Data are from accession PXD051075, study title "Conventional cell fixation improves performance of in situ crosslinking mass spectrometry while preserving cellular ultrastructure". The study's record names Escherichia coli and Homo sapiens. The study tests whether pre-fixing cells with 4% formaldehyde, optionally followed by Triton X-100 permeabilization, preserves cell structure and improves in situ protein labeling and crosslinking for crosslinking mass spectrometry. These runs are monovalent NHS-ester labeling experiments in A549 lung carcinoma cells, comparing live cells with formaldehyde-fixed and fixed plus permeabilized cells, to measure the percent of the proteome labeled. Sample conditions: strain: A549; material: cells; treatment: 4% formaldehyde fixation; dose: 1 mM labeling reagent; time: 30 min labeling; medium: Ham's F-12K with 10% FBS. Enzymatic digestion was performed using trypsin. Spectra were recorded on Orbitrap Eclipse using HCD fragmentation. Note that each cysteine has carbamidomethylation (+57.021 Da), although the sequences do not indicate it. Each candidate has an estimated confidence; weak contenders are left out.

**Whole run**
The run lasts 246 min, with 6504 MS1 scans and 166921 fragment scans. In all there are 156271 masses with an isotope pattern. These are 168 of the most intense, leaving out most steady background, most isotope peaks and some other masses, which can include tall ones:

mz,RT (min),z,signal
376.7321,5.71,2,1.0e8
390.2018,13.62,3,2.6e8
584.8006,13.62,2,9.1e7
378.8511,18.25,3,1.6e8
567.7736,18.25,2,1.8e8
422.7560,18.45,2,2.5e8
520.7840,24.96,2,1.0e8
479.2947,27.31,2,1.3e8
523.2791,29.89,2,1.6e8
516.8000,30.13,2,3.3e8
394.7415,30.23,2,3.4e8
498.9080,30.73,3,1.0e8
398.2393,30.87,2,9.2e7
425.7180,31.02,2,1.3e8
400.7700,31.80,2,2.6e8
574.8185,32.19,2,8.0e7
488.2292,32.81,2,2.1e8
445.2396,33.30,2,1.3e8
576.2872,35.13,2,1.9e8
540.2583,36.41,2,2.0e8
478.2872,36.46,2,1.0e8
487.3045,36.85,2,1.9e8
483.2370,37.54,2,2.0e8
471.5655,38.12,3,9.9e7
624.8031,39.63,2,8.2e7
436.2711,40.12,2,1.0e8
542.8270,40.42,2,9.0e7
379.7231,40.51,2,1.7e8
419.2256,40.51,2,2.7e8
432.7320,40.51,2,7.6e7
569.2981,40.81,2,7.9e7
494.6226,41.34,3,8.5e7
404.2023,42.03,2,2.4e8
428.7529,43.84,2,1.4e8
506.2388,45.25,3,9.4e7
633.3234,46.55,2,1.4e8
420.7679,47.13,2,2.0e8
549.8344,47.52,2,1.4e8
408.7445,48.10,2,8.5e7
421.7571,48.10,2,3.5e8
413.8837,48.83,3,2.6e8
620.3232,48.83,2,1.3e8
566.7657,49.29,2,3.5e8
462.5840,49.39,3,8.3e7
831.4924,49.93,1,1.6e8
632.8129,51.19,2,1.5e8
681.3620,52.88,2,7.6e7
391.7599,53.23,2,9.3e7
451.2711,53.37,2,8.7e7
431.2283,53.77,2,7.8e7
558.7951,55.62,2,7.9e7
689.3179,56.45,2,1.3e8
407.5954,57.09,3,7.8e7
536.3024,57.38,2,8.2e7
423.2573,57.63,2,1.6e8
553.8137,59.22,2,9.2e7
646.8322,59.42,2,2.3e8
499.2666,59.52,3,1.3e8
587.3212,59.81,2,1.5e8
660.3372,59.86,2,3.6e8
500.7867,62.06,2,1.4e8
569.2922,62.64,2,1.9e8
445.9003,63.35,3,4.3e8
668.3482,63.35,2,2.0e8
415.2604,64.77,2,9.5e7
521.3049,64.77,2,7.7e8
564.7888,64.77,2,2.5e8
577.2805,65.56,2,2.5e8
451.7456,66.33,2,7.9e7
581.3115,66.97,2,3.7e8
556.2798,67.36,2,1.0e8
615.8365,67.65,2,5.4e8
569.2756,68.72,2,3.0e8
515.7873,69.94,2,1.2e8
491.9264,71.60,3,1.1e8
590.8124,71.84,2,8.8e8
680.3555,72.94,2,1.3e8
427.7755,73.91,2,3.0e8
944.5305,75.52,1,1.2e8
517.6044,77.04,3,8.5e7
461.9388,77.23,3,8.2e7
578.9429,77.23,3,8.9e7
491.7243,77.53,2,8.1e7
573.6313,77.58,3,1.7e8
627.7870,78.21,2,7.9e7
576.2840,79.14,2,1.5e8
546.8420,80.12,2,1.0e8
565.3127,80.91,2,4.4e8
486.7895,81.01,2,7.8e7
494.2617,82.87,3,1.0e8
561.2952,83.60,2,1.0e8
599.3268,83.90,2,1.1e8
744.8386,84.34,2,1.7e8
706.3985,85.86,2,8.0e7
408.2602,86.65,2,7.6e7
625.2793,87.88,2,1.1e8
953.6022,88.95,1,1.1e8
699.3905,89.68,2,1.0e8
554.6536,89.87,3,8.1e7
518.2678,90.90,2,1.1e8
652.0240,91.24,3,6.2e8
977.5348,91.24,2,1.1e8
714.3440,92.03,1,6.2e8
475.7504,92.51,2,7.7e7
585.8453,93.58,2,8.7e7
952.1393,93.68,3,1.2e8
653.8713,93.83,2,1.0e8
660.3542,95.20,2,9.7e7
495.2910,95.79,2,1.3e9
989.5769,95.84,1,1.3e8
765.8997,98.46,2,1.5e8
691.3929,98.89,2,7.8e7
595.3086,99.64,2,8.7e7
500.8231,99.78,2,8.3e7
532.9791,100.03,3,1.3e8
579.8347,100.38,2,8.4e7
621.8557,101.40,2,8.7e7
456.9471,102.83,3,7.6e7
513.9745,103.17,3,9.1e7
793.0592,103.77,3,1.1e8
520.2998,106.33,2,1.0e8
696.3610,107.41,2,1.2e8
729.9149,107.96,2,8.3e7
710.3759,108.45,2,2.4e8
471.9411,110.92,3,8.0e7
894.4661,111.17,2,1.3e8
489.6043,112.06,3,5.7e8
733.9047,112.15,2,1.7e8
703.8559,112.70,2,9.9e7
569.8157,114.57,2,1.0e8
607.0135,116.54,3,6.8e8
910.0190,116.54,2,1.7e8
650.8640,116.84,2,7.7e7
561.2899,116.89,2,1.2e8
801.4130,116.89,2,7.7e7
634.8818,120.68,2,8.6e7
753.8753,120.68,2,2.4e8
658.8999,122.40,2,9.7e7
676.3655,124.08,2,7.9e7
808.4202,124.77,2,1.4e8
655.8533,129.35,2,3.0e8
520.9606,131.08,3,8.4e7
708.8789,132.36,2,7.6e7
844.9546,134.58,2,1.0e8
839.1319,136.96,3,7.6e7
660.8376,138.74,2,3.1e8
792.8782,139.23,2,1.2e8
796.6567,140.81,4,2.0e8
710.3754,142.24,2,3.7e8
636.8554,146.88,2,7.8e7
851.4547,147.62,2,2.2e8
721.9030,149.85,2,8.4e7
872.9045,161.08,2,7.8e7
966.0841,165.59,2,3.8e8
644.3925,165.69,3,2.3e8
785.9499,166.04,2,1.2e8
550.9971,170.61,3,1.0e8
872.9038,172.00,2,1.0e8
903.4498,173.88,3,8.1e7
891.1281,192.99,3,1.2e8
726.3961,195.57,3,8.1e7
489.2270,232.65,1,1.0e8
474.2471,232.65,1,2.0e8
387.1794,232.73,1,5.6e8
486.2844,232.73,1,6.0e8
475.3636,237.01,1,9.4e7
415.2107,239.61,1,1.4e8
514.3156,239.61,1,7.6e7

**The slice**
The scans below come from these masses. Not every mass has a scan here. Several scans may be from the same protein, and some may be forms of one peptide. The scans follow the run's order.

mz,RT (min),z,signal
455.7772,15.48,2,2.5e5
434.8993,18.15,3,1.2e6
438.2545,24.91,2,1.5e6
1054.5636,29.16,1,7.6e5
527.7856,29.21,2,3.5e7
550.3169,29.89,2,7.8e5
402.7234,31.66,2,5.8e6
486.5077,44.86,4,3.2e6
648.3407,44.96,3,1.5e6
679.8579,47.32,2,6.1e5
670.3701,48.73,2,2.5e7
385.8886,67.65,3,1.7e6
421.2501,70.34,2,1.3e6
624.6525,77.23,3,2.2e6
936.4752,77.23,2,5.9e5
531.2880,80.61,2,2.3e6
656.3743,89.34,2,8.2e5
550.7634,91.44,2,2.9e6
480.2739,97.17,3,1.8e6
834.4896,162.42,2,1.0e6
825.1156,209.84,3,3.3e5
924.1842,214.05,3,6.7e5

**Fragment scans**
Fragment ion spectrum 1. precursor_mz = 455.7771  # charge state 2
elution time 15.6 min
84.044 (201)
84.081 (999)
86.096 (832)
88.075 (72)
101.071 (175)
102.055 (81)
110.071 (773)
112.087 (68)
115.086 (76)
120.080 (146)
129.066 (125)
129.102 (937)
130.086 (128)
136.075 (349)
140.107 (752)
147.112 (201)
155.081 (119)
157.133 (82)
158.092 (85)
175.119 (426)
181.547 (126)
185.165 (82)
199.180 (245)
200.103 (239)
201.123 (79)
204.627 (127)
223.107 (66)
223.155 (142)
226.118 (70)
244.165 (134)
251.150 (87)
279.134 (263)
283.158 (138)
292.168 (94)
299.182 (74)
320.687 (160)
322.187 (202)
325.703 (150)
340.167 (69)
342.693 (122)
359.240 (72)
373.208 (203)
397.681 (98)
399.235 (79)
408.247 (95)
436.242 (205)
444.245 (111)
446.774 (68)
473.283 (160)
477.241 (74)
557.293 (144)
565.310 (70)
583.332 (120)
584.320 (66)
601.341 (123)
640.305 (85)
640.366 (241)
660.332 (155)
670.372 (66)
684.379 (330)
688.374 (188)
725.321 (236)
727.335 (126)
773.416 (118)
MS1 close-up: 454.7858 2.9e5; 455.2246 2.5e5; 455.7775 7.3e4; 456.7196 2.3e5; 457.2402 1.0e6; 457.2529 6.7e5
Peptide: LLTSHK[+56.0262]R
How sure: moderate, 75%
Protein: H/ACA ribonucleoprotein complex subunit DKC1 (DKC1, O60832), if the peptide is right
Assignments: 86.096 (Imm-L/I), 110.071 (Imm-H), 112.087 (Imm-R-NH3), 158.092 (y1-NH3), 175.119 (y1), 199.180 (a2), 292.168 (y4++), 342.693 (y5++), 359.240 (y2), 399.235 (y6++), 446.774 (p-H2O++), 583.332 (y4), 684.379 (y5)

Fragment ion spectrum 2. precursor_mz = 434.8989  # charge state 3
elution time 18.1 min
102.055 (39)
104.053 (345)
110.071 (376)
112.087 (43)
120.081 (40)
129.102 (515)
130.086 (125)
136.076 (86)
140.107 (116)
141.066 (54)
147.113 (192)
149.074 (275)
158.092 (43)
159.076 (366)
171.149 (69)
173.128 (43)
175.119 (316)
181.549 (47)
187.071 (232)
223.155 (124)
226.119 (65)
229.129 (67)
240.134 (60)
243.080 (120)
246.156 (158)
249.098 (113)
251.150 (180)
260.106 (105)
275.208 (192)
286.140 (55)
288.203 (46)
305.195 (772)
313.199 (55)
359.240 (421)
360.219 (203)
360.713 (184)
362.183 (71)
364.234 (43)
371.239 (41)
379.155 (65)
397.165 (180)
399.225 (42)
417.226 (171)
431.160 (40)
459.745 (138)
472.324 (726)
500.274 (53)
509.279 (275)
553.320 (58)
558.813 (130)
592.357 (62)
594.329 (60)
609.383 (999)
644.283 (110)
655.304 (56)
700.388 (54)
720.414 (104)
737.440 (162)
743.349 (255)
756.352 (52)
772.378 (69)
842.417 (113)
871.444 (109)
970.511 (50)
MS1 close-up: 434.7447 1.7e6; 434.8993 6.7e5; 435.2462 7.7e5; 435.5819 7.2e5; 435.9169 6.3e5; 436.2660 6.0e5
Peptide: DAVVGRPSMDKK
How sure: very strong, 99%
Protein: Atlastin-3 (ATL3, Q6DD88)
Assignments: 104.053 (Imm-M), 112.087 (Imm-R-NH3), 129.102 (y1-H2O), 130.086 (y1-NH3), 147.113 (y1), 159.076 (a2), 187.071 (b2), 275.208 (y2), 286.140 (b3), 313.199 (int VGR), 431.160 (int PSMD), 459.745 (y8++), 500.274 (y9-H2O++), 509.279 (y9++), 558.813 (y10++), 594.329 (y11++)
Likely co-fragmented peptide: MQHLIAR, 2+, precursor 434.74. Ions: 175.119 (y1), 246.156 (y2), 260.106 (b2), 359.240 (y3), 397.165 (b3), 472.324 (y4), 609.383 (y5), 737.440 (y6)

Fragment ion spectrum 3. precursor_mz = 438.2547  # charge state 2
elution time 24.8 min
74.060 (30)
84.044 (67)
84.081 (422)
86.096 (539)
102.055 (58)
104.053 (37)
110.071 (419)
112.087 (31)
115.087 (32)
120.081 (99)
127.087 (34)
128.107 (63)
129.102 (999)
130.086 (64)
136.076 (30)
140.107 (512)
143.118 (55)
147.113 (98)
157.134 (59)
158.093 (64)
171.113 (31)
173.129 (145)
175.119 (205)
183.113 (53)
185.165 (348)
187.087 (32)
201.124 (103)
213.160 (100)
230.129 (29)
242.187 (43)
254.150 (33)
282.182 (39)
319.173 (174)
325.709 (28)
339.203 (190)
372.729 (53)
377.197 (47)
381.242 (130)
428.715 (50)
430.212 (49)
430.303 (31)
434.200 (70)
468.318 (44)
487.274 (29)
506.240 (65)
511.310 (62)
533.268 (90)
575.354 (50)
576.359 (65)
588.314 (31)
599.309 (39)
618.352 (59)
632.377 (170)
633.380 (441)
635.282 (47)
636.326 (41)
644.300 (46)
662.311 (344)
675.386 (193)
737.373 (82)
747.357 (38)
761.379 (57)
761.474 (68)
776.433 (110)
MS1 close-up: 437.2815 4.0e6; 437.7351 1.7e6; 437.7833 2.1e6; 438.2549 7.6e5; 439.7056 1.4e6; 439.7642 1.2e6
Peptide: VTGGMK[+56.0262]VK
How sure: weak, 40%
Protein: Small ribosomal subunit protein uS11 (RPS14, P62263), if the peptide is right
Assignments: 74.060 (Imm-T), 84.081 (Imm-K-NH3), 104.053 (Imm-M), 129.102 (y1-H2O), 130.086 (y1-NH3), 147.113 (y1), 173.129 (a2), 183.113 (b2-H2O), 201.124 (b2), 430.303 (y3), 675.386 (y6), 776.433 (y7)

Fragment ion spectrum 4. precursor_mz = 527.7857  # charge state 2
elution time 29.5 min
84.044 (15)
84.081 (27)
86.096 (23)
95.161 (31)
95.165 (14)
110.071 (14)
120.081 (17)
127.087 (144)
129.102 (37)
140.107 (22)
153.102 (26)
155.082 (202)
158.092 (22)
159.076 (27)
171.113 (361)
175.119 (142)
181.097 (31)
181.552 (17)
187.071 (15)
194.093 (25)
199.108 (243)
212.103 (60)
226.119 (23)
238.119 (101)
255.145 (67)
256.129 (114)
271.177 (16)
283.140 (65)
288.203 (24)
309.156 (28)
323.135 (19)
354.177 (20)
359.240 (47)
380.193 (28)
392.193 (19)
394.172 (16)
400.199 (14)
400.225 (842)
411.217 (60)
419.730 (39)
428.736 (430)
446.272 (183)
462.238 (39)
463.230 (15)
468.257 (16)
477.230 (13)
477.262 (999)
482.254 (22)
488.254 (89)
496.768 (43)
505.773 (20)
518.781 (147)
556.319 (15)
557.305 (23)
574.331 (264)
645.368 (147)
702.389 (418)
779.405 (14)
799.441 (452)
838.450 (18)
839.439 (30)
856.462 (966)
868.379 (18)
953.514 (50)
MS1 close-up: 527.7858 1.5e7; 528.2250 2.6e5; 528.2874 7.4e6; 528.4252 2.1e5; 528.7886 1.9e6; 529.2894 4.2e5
Peptide: TPGPGAQSALR
How sure: very strong, 99%
Protein: Small ribosomal subunit protein uS11 (RPS14, P62263)
Assignments: 84.044 (Imm-Q-NH3), 86.096 (Imm-L/I), 127.087 (int PG-CO), 155.082 (int PG), 158.092 (y1-NH3), 159.076 (int SA), 171.113 (a2), 175.119 (y1), 181.097 (b2-H2O), 199.108 (b2), 212.103 (int GPG), 226.119 (int PGA), 238.119 (b3-H2O), 256.129 (b3), 271.177 (y2-NH3), 283.140 (int GPGA), 288.203 (y2), 309.156 (int PGPG), 354.177 (int PGAQ), 359.240 (y3), 380.193 (int PGPGA), 392.193 (b5-H2O), 400.225 (y8++), 419.730 (y9-H2O++), 428.736 (y9++), 446.272 (y4), 463.230 (b6-H2O), 468.257 (y10-H2O++), 477.262 (y10++), 518.781 (p-H2O++), 556.319 (y5-H2O), 557.305 (y5-NH3), 574.331 (y5), 645.368 (y6), 702.389 (y7), 799.441 (y8), 838.450 (y9-H2O), 839.439 (y9-NH3), 856.462 (y9), 953.514 (y10)

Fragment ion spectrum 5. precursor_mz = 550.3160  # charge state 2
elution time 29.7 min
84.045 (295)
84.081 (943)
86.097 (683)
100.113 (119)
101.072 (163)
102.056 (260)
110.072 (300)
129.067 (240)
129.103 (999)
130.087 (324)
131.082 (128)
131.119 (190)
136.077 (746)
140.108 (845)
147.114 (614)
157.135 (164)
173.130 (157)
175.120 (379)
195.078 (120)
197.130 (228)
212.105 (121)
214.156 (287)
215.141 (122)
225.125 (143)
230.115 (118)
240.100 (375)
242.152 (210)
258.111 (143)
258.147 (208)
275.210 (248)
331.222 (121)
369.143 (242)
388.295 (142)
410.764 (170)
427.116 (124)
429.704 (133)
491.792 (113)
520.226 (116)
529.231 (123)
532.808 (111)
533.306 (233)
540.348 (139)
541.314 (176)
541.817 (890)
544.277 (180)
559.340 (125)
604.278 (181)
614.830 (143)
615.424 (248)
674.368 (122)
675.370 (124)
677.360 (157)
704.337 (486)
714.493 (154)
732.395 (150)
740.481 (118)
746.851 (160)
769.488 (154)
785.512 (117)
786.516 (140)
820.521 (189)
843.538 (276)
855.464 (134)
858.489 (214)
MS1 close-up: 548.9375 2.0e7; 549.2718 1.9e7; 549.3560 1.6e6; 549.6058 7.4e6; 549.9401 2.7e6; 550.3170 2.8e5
Peptide: QLALDHFKK
How sure: very strong, 99%
Protein: Atlastin-3 (ATL3, Q6DD88)
Assignments: 84.045 (Imm-Q-NH3), 84.081 (Imm-K-NH3), 86.097 (Imm-L/I), 101.072 (a1), 110.072 (Imm-H), 129.103 (y1-H2O), 130.087 (y1-NH3), 147.114 (y1), 214.156 (a2), 225.125 (b2-NH3), 242.152 (b2), 275.210 (y2), 541.314 (p-H2O++), 559.340 (y4), 674.368 (y5), 858.489 (y7)

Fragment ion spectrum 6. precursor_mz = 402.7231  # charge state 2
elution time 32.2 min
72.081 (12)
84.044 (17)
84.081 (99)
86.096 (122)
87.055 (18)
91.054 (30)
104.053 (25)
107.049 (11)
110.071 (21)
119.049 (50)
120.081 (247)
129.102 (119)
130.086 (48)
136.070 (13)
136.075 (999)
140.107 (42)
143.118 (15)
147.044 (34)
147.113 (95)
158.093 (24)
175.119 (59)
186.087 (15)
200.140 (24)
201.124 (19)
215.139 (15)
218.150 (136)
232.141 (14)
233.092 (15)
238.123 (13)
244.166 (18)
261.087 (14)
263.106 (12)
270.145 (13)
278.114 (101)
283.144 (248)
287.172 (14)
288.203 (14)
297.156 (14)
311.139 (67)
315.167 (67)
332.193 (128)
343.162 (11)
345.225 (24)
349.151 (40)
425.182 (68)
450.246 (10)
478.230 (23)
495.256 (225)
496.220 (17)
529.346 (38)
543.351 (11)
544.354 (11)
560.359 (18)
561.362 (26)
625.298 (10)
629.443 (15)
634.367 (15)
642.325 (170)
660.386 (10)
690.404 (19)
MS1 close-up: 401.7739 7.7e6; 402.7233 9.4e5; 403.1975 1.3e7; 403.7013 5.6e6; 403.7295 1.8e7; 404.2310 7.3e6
Peptide: SGMK[+56.0262]IGR
How sure: weak, 40%
Protein: Small ribosomal subunit protein uS11 (RPS14, P62263), if the peptide is right
Assignments: 86.096 (Imm-L/I), 104.053 (Imm-M), 158.093 (y1-NH3), 175.119 (y1), 232.141 (y2), 345.225 (y3), 529.346 (y4), 660.386 (y5)

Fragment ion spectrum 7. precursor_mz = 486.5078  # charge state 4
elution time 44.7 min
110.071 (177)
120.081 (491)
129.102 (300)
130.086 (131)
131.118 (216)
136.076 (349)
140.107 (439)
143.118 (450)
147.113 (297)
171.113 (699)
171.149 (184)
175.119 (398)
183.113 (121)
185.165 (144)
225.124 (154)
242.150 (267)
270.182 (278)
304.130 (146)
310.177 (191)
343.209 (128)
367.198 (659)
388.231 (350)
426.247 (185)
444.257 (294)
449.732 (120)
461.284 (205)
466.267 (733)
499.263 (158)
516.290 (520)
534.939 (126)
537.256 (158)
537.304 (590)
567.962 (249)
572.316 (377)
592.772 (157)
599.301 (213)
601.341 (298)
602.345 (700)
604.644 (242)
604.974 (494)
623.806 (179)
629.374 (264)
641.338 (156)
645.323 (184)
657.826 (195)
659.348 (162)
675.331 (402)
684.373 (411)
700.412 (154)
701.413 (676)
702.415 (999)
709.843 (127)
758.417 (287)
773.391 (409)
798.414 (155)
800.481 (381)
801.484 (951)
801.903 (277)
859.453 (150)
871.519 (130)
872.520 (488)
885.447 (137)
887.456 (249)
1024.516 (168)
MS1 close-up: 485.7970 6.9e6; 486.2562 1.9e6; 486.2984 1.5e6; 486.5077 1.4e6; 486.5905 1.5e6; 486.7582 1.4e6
Peptide: LQVK[+56.0262]EHQHEEIQNVR
How sure: strong, 90%
Protein: Atlastin-3 (ATL3, Q6DD88)
Assignments: 110.071 (Imm-H), 175.119 (y1), 225.124 (b2-NH3), 242.150 (b2), 388.231 (y3), 499.263 (y4-NH3), 516.290 (y4), 534.939 (y12+++), 567.962 (y13+++), 629.374 (y5), 645.323 (y10++), 657.826 (b10++), 709.843 (y11++), 758.417 (y6), 801.903 (y12++), 887.456 (y7), 1024.516 (y8)

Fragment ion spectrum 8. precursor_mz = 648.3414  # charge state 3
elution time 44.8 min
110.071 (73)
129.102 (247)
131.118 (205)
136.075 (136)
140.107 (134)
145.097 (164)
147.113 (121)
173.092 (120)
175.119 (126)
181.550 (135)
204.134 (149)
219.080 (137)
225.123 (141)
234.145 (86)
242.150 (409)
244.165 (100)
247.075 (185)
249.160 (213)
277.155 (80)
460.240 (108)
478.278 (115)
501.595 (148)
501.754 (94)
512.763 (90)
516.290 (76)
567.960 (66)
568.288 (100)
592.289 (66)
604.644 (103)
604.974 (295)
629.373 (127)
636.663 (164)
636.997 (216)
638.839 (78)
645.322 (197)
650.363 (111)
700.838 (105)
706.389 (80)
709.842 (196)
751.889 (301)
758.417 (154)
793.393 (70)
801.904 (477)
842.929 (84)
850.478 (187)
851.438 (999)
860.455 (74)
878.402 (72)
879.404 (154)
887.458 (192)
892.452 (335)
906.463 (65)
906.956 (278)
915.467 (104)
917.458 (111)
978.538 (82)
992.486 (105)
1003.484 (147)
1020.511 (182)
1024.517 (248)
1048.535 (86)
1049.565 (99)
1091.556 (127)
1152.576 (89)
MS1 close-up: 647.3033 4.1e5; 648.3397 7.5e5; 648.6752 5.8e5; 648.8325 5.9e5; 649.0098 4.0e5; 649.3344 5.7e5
The same neutral mass as scan 7, at another charge and at about the same time. The peaks in common include scan 7's y5, y6, y7, y8, y10++, y11++, y12++ and y13+++.
Peptide: LQVK[+56.0262]EHQHEEIQNVR
How sure: strong, 90%
Protein: Atlastin-3 (ATL3, Q6DD88)
Assignments: 110.071 (Imm-H), 175.119 (y1), 225.123 (b2-NH3), 242.150 (b2), 512.763 (y8++), 516.290 (y4), 567.960 (y13+++), 629.373 (y5), 645.322 (y10++), 700.838 (y11-H2O++), 709.842 (y11++), 758.417 (y6), 793.393 (y12-NH3++), 801.904 (y12++), 842.929 (y13-NH3++), 851.438 (y13++), 887.458 (y7), 906.463 (y14-H2O++), 906.956 (y14-NH3++), 915.467 (y14++), 1024.517 (y8), 1152.576 (y9)

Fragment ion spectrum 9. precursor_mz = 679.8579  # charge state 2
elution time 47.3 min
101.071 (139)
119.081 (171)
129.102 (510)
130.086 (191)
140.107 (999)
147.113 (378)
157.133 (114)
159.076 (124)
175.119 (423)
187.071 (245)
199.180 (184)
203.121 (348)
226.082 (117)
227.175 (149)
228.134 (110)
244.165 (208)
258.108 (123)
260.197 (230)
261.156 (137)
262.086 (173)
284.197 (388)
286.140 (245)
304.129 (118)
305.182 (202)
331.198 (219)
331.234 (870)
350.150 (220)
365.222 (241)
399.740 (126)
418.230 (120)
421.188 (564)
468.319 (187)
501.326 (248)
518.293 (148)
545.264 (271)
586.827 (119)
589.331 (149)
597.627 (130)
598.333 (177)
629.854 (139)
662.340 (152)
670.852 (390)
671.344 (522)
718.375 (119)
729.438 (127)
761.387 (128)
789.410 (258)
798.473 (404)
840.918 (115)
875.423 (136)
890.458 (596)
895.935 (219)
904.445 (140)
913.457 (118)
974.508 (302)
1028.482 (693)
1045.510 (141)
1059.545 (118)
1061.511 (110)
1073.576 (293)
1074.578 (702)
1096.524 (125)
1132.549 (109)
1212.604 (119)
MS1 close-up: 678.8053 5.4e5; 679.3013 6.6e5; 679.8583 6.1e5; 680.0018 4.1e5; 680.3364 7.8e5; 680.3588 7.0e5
Compared with scan 2, the neutral mass is about 56.03 Da heavier. The peaks in common include scan 2's b2, b3 and y1. Moved by the same mass, divided by the ion's charge: that scan's y2 to 331.234, y10++ to 586.827.
Peptide: DAVVGRPSMDK[+56.0262]K
How sure: strong, 90%
Protein: Atlastin-3 (ATL3, Q6DD88)
Assignments: 129.102 (y1-H2O), 130.086 (y1-NH3), 147.113 (y1), 159.076 (a2), 187.071 (b2), 286.140 (b3), 331.234 (y2), 586.827 (y10++), 598.333 (b6), 670.852 (p-H2O++), 671.344 (p-NH3++), 761.387 (y6), 913.457 (b9), 974.508 (y8), 1028.482 (b10), 1073.576 (y9), 1212.604 (b11)

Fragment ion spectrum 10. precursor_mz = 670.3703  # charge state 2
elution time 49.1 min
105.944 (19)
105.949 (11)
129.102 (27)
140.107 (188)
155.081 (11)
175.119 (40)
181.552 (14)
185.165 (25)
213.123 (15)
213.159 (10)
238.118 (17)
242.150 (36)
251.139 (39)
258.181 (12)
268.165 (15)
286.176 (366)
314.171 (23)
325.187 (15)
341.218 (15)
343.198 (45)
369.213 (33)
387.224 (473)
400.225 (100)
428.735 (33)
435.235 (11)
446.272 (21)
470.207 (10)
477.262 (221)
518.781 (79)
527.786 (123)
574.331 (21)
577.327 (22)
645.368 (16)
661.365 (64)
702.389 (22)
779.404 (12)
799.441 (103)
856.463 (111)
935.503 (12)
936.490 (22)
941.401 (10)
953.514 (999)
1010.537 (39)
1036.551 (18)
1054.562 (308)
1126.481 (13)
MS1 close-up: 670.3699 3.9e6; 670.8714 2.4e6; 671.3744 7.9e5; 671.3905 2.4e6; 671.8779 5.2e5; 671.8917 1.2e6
Relative to scan 4, this peptide measures about 285.17 Da heavier. The peaks in common include scan 4's y6, y7, y8, y8++, y9, y9++, y10 and y10++.
Peptide: TK[+56.0262]TPGPGAQSALR
How sure: strong, 90%
Protein: Small ribosomal subunit protein uS11 (RPS14, P62263)
Assignments: 155.081 (int PG), 175.119 (y1), 258.181 (a2), 268.165 (b2-H2O), 286.176 (b2), 369.213 (b3-H2O), 387.224 (b3), 400.225 (y8++), 428.735 (y9++), 446.272 (y4), 477.262 (y10++), 518.781 (y11-H2O++), 527.786 (y11++), 574.331 (y5), 645.368 (y6), 661.365 (p-H2O++), 702.389 (y7), 799.441 (y8), 856.463 (y9), 935.503 (y10-H2O), 936.490 (y10-NH3), 953.514 (y10), 1036.551 (y11-H2O), 1054.562 (y11)

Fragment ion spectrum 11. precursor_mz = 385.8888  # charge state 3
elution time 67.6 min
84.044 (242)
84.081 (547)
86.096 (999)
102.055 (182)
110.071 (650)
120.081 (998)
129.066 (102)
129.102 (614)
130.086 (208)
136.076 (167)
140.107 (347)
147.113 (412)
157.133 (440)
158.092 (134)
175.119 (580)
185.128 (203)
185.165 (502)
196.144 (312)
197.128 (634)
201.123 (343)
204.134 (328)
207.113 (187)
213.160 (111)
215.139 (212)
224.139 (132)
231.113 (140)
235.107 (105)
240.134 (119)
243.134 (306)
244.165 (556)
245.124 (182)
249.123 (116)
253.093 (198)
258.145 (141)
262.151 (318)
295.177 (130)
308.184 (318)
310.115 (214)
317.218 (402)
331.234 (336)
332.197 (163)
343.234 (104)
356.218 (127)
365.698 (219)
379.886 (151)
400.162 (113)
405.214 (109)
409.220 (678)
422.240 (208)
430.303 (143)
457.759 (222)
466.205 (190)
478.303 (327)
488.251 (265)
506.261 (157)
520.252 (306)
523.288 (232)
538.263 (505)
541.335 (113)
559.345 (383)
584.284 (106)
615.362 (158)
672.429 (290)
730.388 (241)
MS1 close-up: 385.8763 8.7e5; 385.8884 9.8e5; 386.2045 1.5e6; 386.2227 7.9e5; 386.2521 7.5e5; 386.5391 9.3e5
Against scan 5, the neutral mass is about 56.03 Da heavier. The peaks in common include scan 5's y1. Moved by the same mass: scan 5's y2 to 331.234, y4 to 615.362, y5 to 730.388.
Peptide: QLALDHFK[+56.0262]K
How sure: strong, 90%
Protein: Atlastin-3 (ATL3, Q6DD88)
Assignments: 84.044 (Imm-Q-NH3), 84.081 (Imm-K-NH3), 86.096 (Imm-L/I), 110.071 (Imm-H), 120.081 (Imm-F), 129.102 (y1-H2O), 130.086 (y1-NH3), 147.113 (y1), 224.139 (b2-H2O), 295.177 (b3-H2O), 308.184 (y4++), 331.234 (y2), 365.698 (y5++), 379.886 (p-H2O+++), 400.162 (int DHF), 422.240 (y6++), 457.759 (y7++), 478.303 (y3), 523.288 (b5-H2O), 584.284 (int DHFK[+56.0262]), 615.362 (y4), 730.388 (y5)

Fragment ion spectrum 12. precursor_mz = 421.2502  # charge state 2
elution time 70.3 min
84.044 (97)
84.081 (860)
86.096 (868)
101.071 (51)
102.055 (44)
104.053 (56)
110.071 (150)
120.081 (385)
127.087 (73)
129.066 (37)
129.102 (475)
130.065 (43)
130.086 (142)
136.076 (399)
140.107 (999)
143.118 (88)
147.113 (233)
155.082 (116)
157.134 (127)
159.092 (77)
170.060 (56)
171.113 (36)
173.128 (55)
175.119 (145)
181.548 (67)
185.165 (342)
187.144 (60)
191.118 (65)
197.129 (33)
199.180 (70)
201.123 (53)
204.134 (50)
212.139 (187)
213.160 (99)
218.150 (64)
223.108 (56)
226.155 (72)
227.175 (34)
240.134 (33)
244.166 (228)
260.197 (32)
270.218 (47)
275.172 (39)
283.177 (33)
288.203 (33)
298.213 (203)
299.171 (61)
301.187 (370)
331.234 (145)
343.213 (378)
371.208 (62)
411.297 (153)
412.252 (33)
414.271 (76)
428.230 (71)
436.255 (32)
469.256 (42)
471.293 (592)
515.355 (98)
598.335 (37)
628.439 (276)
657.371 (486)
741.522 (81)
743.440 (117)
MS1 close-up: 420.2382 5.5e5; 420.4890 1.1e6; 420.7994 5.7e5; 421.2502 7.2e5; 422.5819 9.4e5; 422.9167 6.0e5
Peptide: K[+56.0262]WGLGPK
How sure: strong, 90%
Protein: H/ACA ribonucleoprotein complex subunit DKC1 (DKC1, O60832)
Assignments: 84.081 (Imm-K-NH3), 86.096 (Imm-L/I), 129.102 (y1-H2O), 130.086 (y1-NH3), 147.113 (y1), 157.134 (a1), 159.092 (Imm-W), 226.155 (y2-H2O), 244.166 (y2), 283.177 (y3-H2O), 301.187 (y3), 343.213 (a2), 371.208 (b2), 414.271 (y4), 428.230 (b3), 471.293 (y5), 598.335 (b5), 657.371 (y6)

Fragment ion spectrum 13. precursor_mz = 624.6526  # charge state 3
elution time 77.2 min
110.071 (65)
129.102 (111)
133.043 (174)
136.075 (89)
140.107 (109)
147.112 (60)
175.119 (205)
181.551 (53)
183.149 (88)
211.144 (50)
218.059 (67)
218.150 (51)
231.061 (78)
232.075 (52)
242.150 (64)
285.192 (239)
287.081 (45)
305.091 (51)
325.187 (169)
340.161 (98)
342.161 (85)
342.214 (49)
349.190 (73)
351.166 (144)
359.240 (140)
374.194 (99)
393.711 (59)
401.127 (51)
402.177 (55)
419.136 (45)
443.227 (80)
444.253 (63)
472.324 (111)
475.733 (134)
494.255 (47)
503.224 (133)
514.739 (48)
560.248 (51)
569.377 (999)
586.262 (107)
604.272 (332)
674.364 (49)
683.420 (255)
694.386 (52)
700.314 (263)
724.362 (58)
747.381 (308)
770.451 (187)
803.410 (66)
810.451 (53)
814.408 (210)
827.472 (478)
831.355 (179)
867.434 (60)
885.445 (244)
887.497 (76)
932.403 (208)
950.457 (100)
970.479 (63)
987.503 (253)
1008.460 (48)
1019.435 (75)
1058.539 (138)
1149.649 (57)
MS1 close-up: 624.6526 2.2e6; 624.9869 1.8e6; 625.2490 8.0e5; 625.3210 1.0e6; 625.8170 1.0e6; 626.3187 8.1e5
Peptide: TTHYTPLACGSNPLK[+56.0262]R
How sure: strong, 90%
Protein: H/ACA ribonucleoprotein complex subunit DKC1 (DKC1, O60832)
Assignments: 110.071 (Imm-H), 133.043 (Imm-C(cam)), 136.075 (Imm-Y), 175.119 (y1), 183.149 (int PL-CO), 211.144 (int PL), 218.059 (int CG), 232.075 (int AC), 285.192 (y4++), 287.081 (int CGS-H2O), 305.091 (int CGS), 325.187 (int NPL), 340.161 (b3), 342.161 (b6-H2O++), 342.214 (y5++), 351.166 (b6++), 359.240 (y2), 402.177 (int THY), 419.136 (int CGSN), 443.227 (b8++), 472.324 (y3), 494.255 (y8++), 503.224 (b4), 569.377 (y4), 586.262 (b5-H2O), 604.272 (b5), 683.420 (y5), 770.451 (y6), 810.451 (y7-NH3), 814.408 (b7), 827.472 (y7), 867.434 (b8-H2O), 885.445 (b8), 970.479 (y8-NH3), 987.503 (y8), 1058.539 (y9)

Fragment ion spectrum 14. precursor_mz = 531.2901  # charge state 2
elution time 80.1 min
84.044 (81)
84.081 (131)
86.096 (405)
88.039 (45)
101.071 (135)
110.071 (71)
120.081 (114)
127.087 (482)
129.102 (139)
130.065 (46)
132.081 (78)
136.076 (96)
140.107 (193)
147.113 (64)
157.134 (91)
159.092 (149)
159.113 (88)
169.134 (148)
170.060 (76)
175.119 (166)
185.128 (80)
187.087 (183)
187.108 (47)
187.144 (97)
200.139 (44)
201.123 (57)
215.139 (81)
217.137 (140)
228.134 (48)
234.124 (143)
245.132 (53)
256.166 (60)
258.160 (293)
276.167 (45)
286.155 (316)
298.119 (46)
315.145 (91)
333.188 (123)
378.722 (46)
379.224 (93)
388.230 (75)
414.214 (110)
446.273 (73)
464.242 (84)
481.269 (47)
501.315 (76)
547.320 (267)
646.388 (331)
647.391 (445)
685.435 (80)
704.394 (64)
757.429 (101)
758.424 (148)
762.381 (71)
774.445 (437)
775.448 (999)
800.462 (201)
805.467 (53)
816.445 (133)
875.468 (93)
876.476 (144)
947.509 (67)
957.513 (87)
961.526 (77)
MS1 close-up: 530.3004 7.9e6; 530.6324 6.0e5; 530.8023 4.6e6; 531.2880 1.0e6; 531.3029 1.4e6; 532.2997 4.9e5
Peptide: NFDK[+56.0262]LNVR
How sure: weak, 40%
Protein: H/ACA ribonucleoprotein complex subunit DKC1 (DKC1, O60832), if the peptide is right
Assignments: 86.096 (Imm-L/I), 88.039 (Imm-D), 120.081 (Imm-F), 175.119 (y1), 234.124 (a2), 388.230 (y3), 501.315 (y4), 685.435 (y5), 800.462 (y6)

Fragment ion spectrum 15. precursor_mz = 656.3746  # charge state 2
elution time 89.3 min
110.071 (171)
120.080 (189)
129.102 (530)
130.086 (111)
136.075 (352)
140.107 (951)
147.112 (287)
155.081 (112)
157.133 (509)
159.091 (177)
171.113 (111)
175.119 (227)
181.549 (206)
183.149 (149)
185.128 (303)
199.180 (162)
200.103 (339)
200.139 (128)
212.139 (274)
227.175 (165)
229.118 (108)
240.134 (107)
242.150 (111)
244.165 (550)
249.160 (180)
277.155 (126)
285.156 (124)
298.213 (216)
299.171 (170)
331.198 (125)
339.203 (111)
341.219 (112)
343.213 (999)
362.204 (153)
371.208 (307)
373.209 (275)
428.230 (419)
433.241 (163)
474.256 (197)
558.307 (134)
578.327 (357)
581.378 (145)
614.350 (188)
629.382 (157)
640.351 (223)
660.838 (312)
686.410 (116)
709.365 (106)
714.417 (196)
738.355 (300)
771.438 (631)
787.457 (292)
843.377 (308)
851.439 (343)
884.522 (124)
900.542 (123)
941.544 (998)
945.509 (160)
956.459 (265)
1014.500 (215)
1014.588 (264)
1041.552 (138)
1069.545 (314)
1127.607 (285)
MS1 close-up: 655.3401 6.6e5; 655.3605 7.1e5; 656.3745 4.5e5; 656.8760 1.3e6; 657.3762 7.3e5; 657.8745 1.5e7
Compared with scan 12, the neutral mass is about 470.25 Da heavier. Recurring here: scan 12's b2, b3 and y1. Moved by the same mass: scan 12's y2 to 714.417 (y6 here), y3 to 771.438 (y7 here), y4 to 884.522 (y8 here), y5 to 941.544 (y9 here).
Peptide: K[+56.0262]WGLGPK[+56.0262]ASQK
How sure: strong, 90%
Protein: H/ACA ribonucleoprotein complex subunit DKC1 (DKC1, O60832)
Assignments: 129.102 (y1-H2O), 130.086 (y1-NH3), 147.112 (y1), 157.133 (a1), 159.091 (Imm-W), 339.203 (int GPK[+56.0262]), 343.213 (a2), 362.204 (y3), 371.208 (b2), 428.230 (b3), 433.241 (y4), 714.417 (y6), 771.438 (y7), 884.522 (y8), 941.544 (y9)

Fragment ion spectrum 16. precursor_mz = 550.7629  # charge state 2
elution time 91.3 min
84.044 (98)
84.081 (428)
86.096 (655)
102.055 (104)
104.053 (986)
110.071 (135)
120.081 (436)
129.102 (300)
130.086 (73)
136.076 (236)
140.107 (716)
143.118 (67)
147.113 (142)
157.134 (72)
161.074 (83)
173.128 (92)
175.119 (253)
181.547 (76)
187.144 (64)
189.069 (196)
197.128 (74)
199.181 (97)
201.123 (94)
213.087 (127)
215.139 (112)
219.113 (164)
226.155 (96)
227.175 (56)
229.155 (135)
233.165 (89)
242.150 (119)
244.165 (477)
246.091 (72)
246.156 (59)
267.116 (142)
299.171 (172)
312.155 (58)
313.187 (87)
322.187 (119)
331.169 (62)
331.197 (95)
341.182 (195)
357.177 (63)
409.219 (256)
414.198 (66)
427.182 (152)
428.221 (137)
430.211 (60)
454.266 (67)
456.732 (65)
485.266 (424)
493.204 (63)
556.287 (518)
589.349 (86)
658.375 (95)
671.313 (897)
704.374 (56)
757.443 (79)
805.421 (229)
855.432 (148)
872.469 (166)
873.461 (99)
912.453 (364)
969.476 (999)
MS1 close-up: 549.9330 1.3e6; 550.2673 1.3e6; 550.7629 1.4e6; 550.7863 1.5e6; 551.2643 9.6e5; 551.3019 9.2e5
Peptide: MGGK[+56.0262]DFSFR
How sure: strong, 90%
Protein: Atlastin-3 (ATL3, Q6DD88)
Assignments: 104.053 (Imm-M), 120.081 (Imm-F), 161.074 (a2), 175.119 (y1), 189.069 (b2), 242.150 (int GK[+56.0262]), 246.091 (b3), 299.171 (int GGK[+56.0262]), 322.187 (y2), 357.177 (int GK[+56.0262]D), 409.219 (y3), 414.198 (int GGK[+56.0262]D), 428.221 (y6++), 430.211 (b4), 456.732 (y7++), 556.287 (y4), 671.313 (y5), 855.432 (y6), 912.453 (y7), 969.476 (y8)

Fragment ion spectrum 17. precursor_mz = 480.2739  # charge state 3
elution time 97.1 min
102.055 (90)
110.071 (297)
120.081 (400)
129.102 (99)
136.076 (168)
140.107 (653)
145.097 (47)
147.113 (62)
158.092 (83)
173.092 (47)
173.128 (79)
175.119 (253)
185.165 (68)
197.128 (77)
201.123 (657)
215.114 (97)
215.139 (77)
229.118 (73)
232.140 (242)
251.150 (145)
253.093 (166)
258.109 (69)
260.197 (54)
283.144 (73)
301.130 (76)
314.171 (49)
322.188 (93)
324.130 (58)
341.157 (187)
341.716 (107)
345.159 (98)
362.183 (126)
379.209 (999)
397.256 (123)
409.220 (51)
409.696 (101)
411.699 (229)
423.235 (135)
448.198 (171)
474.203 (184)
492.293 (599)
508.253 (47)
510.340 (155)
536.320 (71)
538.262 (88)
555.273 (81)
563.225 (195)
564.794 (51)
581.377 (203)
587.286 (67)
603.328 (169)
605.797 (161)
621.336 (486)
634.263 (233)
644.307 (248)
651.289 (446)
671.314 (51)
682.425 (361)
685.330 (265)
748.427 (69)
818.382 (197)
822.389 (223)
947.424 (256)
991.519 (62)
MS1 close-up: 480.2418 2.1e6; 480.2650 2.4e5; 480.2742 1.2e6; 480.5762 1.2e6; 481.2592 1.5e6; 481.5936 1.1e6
Peptide: CK[+56.0262]ELGITALHIK
How sure: strong, 90%
Protein: Small ribosomal subunit protein uS11 (RPS14, P62263)
Assignments: 102.055 (Imm-E), 110.071 (Imm-H), 129.102 (y1-H2O), 147.113 (y1), 260.197 (y2), 341.716 (y6++), 345.159 (b2), 397.256 (y3), 474.203 (b3), 510.340 (y4), 581.377 (y5), 587.286 (b4), 644.307 (b5), 682.425 (y6)

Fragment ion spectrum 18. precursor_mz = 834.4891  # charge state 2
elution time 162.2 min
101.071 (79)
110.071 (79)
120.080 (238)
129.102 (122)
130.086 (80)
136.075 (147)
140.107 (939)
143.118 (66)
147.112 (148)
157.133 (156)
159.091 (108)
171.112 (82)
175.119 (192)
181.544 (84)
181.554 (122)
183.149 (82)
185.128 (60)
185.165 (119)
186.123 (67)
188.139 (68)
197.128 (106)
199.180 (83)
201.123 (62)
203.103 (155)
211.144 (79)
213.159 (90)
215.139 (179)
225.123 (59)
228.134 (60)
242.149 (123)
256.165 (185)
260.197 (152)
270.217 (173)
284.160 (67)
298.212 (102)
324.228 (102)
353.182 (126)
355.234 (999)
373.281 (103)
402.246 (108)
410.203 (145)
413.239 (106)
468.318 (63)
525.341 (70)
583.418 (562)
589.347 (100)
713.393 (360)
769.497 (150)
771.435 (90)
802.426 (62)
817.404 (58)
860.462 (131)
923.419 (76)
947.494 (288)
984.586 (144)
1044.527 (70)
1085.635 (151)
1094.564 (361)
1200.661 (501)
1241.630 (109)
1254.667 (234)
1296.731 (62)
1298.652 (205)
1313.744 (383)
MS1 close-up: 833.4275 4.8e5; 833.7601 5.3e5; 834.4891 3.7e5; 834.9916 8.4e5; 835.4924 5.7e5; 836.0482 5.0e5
Peptide: VAK[+56.0262]LDTSQWPLLLK
How sure: strong, 90%
Protein: H/ACA ribonucleoprotein complex subunit DKC1 (DKC1, O60832)
Assignments: 101.071 (Imm-Q), 129.102 (y1-H2O), 130.086 (y1-NH3), 143.118 (a2), 147.112 (y1), 159.091 (Imm-W), 171.112 (b2), 260.197 (y2), 324.228 (int PLL), 355.234 (b3), 373.281 (y3), 413.239 (int K[+56.0262]LD), 468.318 (b4), 583.418 (y5), 769.497 (y6), 984.586 (y8), 1085.635 (y9), 1200.661 (y10), 1296.731 (y11-NH3), 1313.744 (y11)

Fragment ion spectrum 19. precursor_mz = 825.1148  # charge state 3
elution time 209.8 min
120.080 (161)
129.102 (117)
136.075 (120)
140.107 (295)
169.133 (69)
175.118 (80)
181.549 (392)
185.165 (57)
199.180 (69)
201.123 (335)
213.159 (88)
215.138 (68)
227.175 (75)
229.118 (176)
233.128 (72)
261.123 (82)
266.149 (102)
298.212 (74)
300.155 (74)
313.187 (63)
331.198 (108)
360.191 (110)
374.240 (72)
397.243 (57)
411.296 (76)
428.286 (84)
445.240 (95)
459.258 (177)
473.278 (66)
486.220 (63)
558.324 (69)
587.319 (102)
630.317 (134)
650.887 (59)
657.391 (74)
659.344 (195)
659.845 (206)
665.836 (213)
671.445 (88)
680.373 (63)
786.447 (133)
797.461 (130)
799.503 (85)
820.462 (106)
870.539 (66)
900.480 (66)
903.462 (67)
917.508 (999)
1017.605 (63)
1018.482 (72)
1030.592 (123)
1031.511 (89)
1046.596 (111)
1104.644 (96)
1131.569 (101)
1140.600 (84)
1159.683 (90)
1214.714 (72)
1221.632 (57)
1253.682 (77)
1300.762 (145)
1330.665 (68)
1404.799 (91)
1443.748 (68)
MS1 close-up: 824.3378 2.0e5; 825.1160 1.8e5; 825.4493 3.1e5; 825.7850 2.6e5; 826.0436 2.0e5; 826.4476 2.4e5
Peptide: DIAGEFKEQLQALIPYVLNPSK
How sure: very strong, 99%
Protein: Atlastin-3 (ATL3, Q6DD88)
Assignments: 120.080 (Imm-F), 129.102 (y1-H2O), 136.075 (Imm-Y), 185.165 (int VL-CO), 199.180 (int LI-CO), 201.123 (a2), 213.159 (int VL), 227.175 (int LI), 229.118 (b2), 233.128 (int PY-CO), 261.123 (int PY), 298.212 (int ALI), 300.155 (b3), 313.187 (y3-H2O), 331.198 (y3), 360.191 (int PYV), 445.240 (y4), 459.258 (y8++), 473.278 (int IPYV), 486.220 (b5), 558.324 (y5), 587.319 (int PYVLN), 630.317 (b11++), 657.391 (y6), 665.836 (b12++), 820.462 (y7), 900.480 (y8-NH3), 917.508 (y8), 1018.482 (b9), 1030.592 (y9), 1131.569 (b10), 1214.714 (y11), 1330.665 (b12), 1443.748 (b13)

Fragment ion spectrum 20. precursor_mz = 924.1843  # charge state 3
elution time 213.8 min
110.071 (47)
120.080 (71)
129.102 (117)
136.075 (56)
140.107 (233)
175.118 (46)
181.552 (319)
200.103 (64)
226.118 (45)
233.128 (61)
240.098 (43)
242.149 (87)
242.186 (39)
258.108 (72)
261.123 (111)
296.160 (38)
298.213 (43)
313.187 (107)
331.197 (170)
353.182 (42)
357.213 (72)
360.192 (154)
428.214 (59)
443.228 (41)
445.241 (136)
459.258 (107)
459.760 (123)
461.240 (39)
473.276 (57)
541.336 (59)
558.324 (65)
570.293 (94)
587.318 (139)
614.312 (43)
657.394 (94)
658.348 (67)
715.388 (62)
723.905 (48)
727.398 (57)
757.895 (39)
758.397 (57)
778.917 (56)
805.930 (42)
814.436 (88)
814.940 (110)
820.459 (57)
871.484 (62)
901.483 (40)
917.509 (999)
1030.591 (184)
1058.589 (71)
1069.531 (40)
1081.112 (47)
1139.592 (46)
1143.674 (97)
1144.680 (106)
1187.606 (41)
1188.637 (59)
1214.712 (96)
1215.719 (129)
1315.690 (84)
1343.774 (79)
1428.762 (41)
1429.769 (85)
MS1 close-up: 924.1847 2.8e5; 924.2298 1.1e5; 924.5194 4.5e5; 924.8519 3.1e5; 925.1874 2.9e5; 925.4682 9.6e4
Relative to scan 19, the neutral mass is about 297.21 Da heavier. The peaks in common include scan 19's y4, y5, y6, y7, y8, y8++, y9 and y11. Shifted by that mass, divided by the ion's charge: scan 19's b9 to 1315.690 (b11 here), b10 to 1428.762 (b12 here), b11++ to 778.917 (b13++ here), b12++ to 814.436 (b14++ here).
Peptide: LKDIAGEFK[+56.0262]EQLQALIPYVLNPSK
How sure: strong, 90%
Protein: Atlastin-3 (ATL3, Q6DD88)
Assignments: 120.080 (Imm-F), 129.102 (y1-H2O), 136.075 (Imm-Y), 200.103 (int QA), 233.128 (int PY-CO), 240.098 (int EQ-H2O), 242.149 (int QL), 242.186 (b2), 258.108 (int EQ), 261.123 (int PY), 298.213 (int ALI), 313.187 (y3-H2O), 331.197 (y3), 357.213 (b3), 360.192 (int PYV), 428.214 (y4-NH3), 443.228 (int EFK[+56.0262]-H2O), 445.241 (y4), 459.258 (y8++), 459.760 (y8++ iso1), 461.240 (int EFK[+56.0262]), 473.276 (int IPYV), 541.336 (b5), 558.324 (y5), 587.318 (int PYVLN), 657.394 (y6), 658.348 (b11++), 727.398 (b7), 778.917 (b13++), 805.930 (b14-NH3++), 814.436 (b14++), 814.940 (b14++ iso1), 820.459 (y7), 917.509 (y8), 1030.591 (y9), 1058.589 (b9), 1143.674 (y10), 1144.680 (y10 iso1), 1214.712 (y11), 1215.719 (y11 iso1), 1315.690 (b11), 1428.762 (b12)

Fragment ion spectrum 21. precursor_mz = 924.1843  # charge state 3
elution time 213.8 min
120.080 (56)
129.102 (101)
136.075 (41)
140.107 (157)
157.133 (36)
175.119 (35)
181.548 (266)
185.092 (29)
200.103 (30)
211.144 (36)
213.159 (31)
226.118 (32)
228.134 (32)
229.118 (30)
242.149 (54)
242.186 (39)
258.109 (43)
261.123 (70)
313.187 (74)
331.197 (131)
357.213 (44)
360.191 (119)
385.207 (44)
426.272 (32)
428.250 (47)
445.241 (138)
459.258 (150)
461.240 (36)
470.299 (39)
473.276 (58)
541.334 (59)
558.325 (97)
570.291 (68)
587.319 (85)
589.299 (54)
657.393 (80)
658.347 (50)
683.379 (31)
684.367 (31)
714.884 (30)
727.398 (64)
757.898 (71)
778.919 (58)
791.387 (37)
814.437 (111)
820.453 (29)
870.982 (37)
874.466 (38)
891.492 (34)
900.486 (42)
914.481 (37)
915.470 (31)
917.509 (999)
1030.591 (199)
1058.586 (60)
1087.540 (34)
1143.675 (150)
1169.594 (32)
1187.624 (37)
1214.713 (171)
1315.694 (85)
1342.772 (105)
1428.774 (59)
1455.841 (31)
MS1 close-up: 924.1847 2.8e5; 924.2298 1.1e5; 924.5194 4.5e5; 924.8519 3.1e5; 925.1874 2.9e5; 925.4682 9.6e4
Same precursor as scan 20 and at about the same time. Recurring here: that scan's y5, y6, y7, y8, y8++, y9, y10 and y11.
Peptide: LKDIAGEFK[+56.0262]EQLQALIPYVLNPSK
How sure: strong, 90%
Protein: Atlastin-3 (ATL3, Q6DD88)
Assignments: 120.080 (Imm-F), 129.102 (y1-H2O), 136.075 (Imm-Y), 185.092 (int PS), 200.103 (int QA), 211.144 (int IP), 213.159 (int VL), 228.134 (int LN), 229.118 (int DI), 242.149 (int QL), 242.186 (b2), 258.109 (int EQ), 261.123 (int PY), 313.187 (y3-H2O), 331.197 (y3), 357.213 (b3), 360.191 (int PYV), 426.272 (int LQAL), 428.250 (int KDIA), 445.241 (y4), 459.258 (y8++), 461.240 (int EFK[+56.0262]), 470.299 (b4), 473.276 (int IPYV), 541.334 (b5), 558.325 (y5), 587.319 (int PYVLN), 589.299 (int FK[+56.0262]EQ), 657.393 (y6), 658.347 (b11++), 684.367 (int PYVLNP), 714.884 (b12++), 727.398 (b7), 778.919 (b13++), 814.437 (b14++), 820.453 (y7), 870.982 (b15++), 874.466 (b8), 900.486 (y8-NH3), 917.509 (y8), 1030.591 (y9), 1058.586 (b9), 1143.675 (y10), 1187.624 (b10), 1214.713 (y11), 1315.694 (b11), 1342.772 (y12), 1428.774 (b12)

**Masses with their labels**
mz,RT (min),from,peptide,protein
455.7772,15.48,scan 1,LLTSHK[+56.0262]R (uncertain),"DKC1, if the peptide is right"
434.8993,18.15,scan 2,DAVVGRPSMDKK,ATL3
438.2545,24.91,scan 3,VTGGMK[+56.0262]VK (only a guess),"RPS14, if the peptide is right"
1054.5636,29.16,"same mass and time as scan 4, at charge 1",TPGPGAQSALR,RPS14
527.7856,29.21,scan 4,TPGPGAQSALR,RPS14
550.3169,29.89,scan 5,QLALDHFKK,ATL3
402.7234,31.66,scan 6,SGMK[+56.0262]IGR (only a guess),"RPS14, if the peptide is right"
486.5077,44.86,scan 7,LQVK[+56.0262]EHQHEEIQNVR,ATL3
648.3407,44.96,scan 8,LQVK[+56.0262]EHQHEEIQNVR,ATL3
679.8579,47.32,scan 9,DAVVGRPSMDK[+56.0262]K,ATL3
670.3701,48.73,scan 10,TK[+56.0262]TPGPGAQSALR,RPS14
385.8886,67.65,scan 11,QLALDHFK[+56.0262]K,ATL3
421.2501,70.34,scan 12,K[+56.0262]WGLGPK,DKC1
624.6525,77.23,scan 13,TTHYTPLACGSNPLK[+56.0262]R,DKC1
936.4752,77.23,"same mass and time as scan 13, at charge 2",TTHYTPLACGSNPLK[+56.0262]R,DKC1
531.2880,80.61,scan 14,NFDK[+56.0262]LNVR (only a guess),"DKC1, if the peptide is right"
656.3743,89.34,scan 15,K[+56.0262]WGLGPK[+56.0262]ASQK,DKC1
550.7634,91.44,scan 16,MGGK[+56.0262]DFSFR,ATL3
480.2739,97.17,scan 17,CK[+56.0262]ELGITALHIK,RPS14
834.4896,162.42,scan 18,VAK[+56.0262]LDTSQWPLLLK,DKC1
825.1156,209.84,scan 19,DIAGEFKEQLQALIPYVLNPSK,ATL3
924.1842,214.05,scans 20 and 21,LKDIAGEFK[+56.0262]EQLQALIPYVLNPSK,ATL3

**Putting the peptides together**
- Scans 2, 5, 7, 8, 9, 11, 16, 19, 20 and 21: 6 peptides of Atlastin-3 (ATL3, Q6DD88). These scans cover residues 236-250, 282-305, 392-400, 404-412 and 528-539 of its 541 residues.
- Scans 4, 10 and 17: 3 peptides of Small ribosomal subunit protein uS11 (RPS14, P62263). These scans cover residues 85-96 and 105-117 of its 151 residues. Scans 3 and 6 may belong here too.
- Scans 12, 13, 15 and 18: 4 peptides of H/ACA ribonucleoprotein complex subunit DKC1 (DKC1, O60832). These scans cover residues 44-57, 66-81 and 379-389 of its 514 residues. Scans 1 and 14 may belong here too.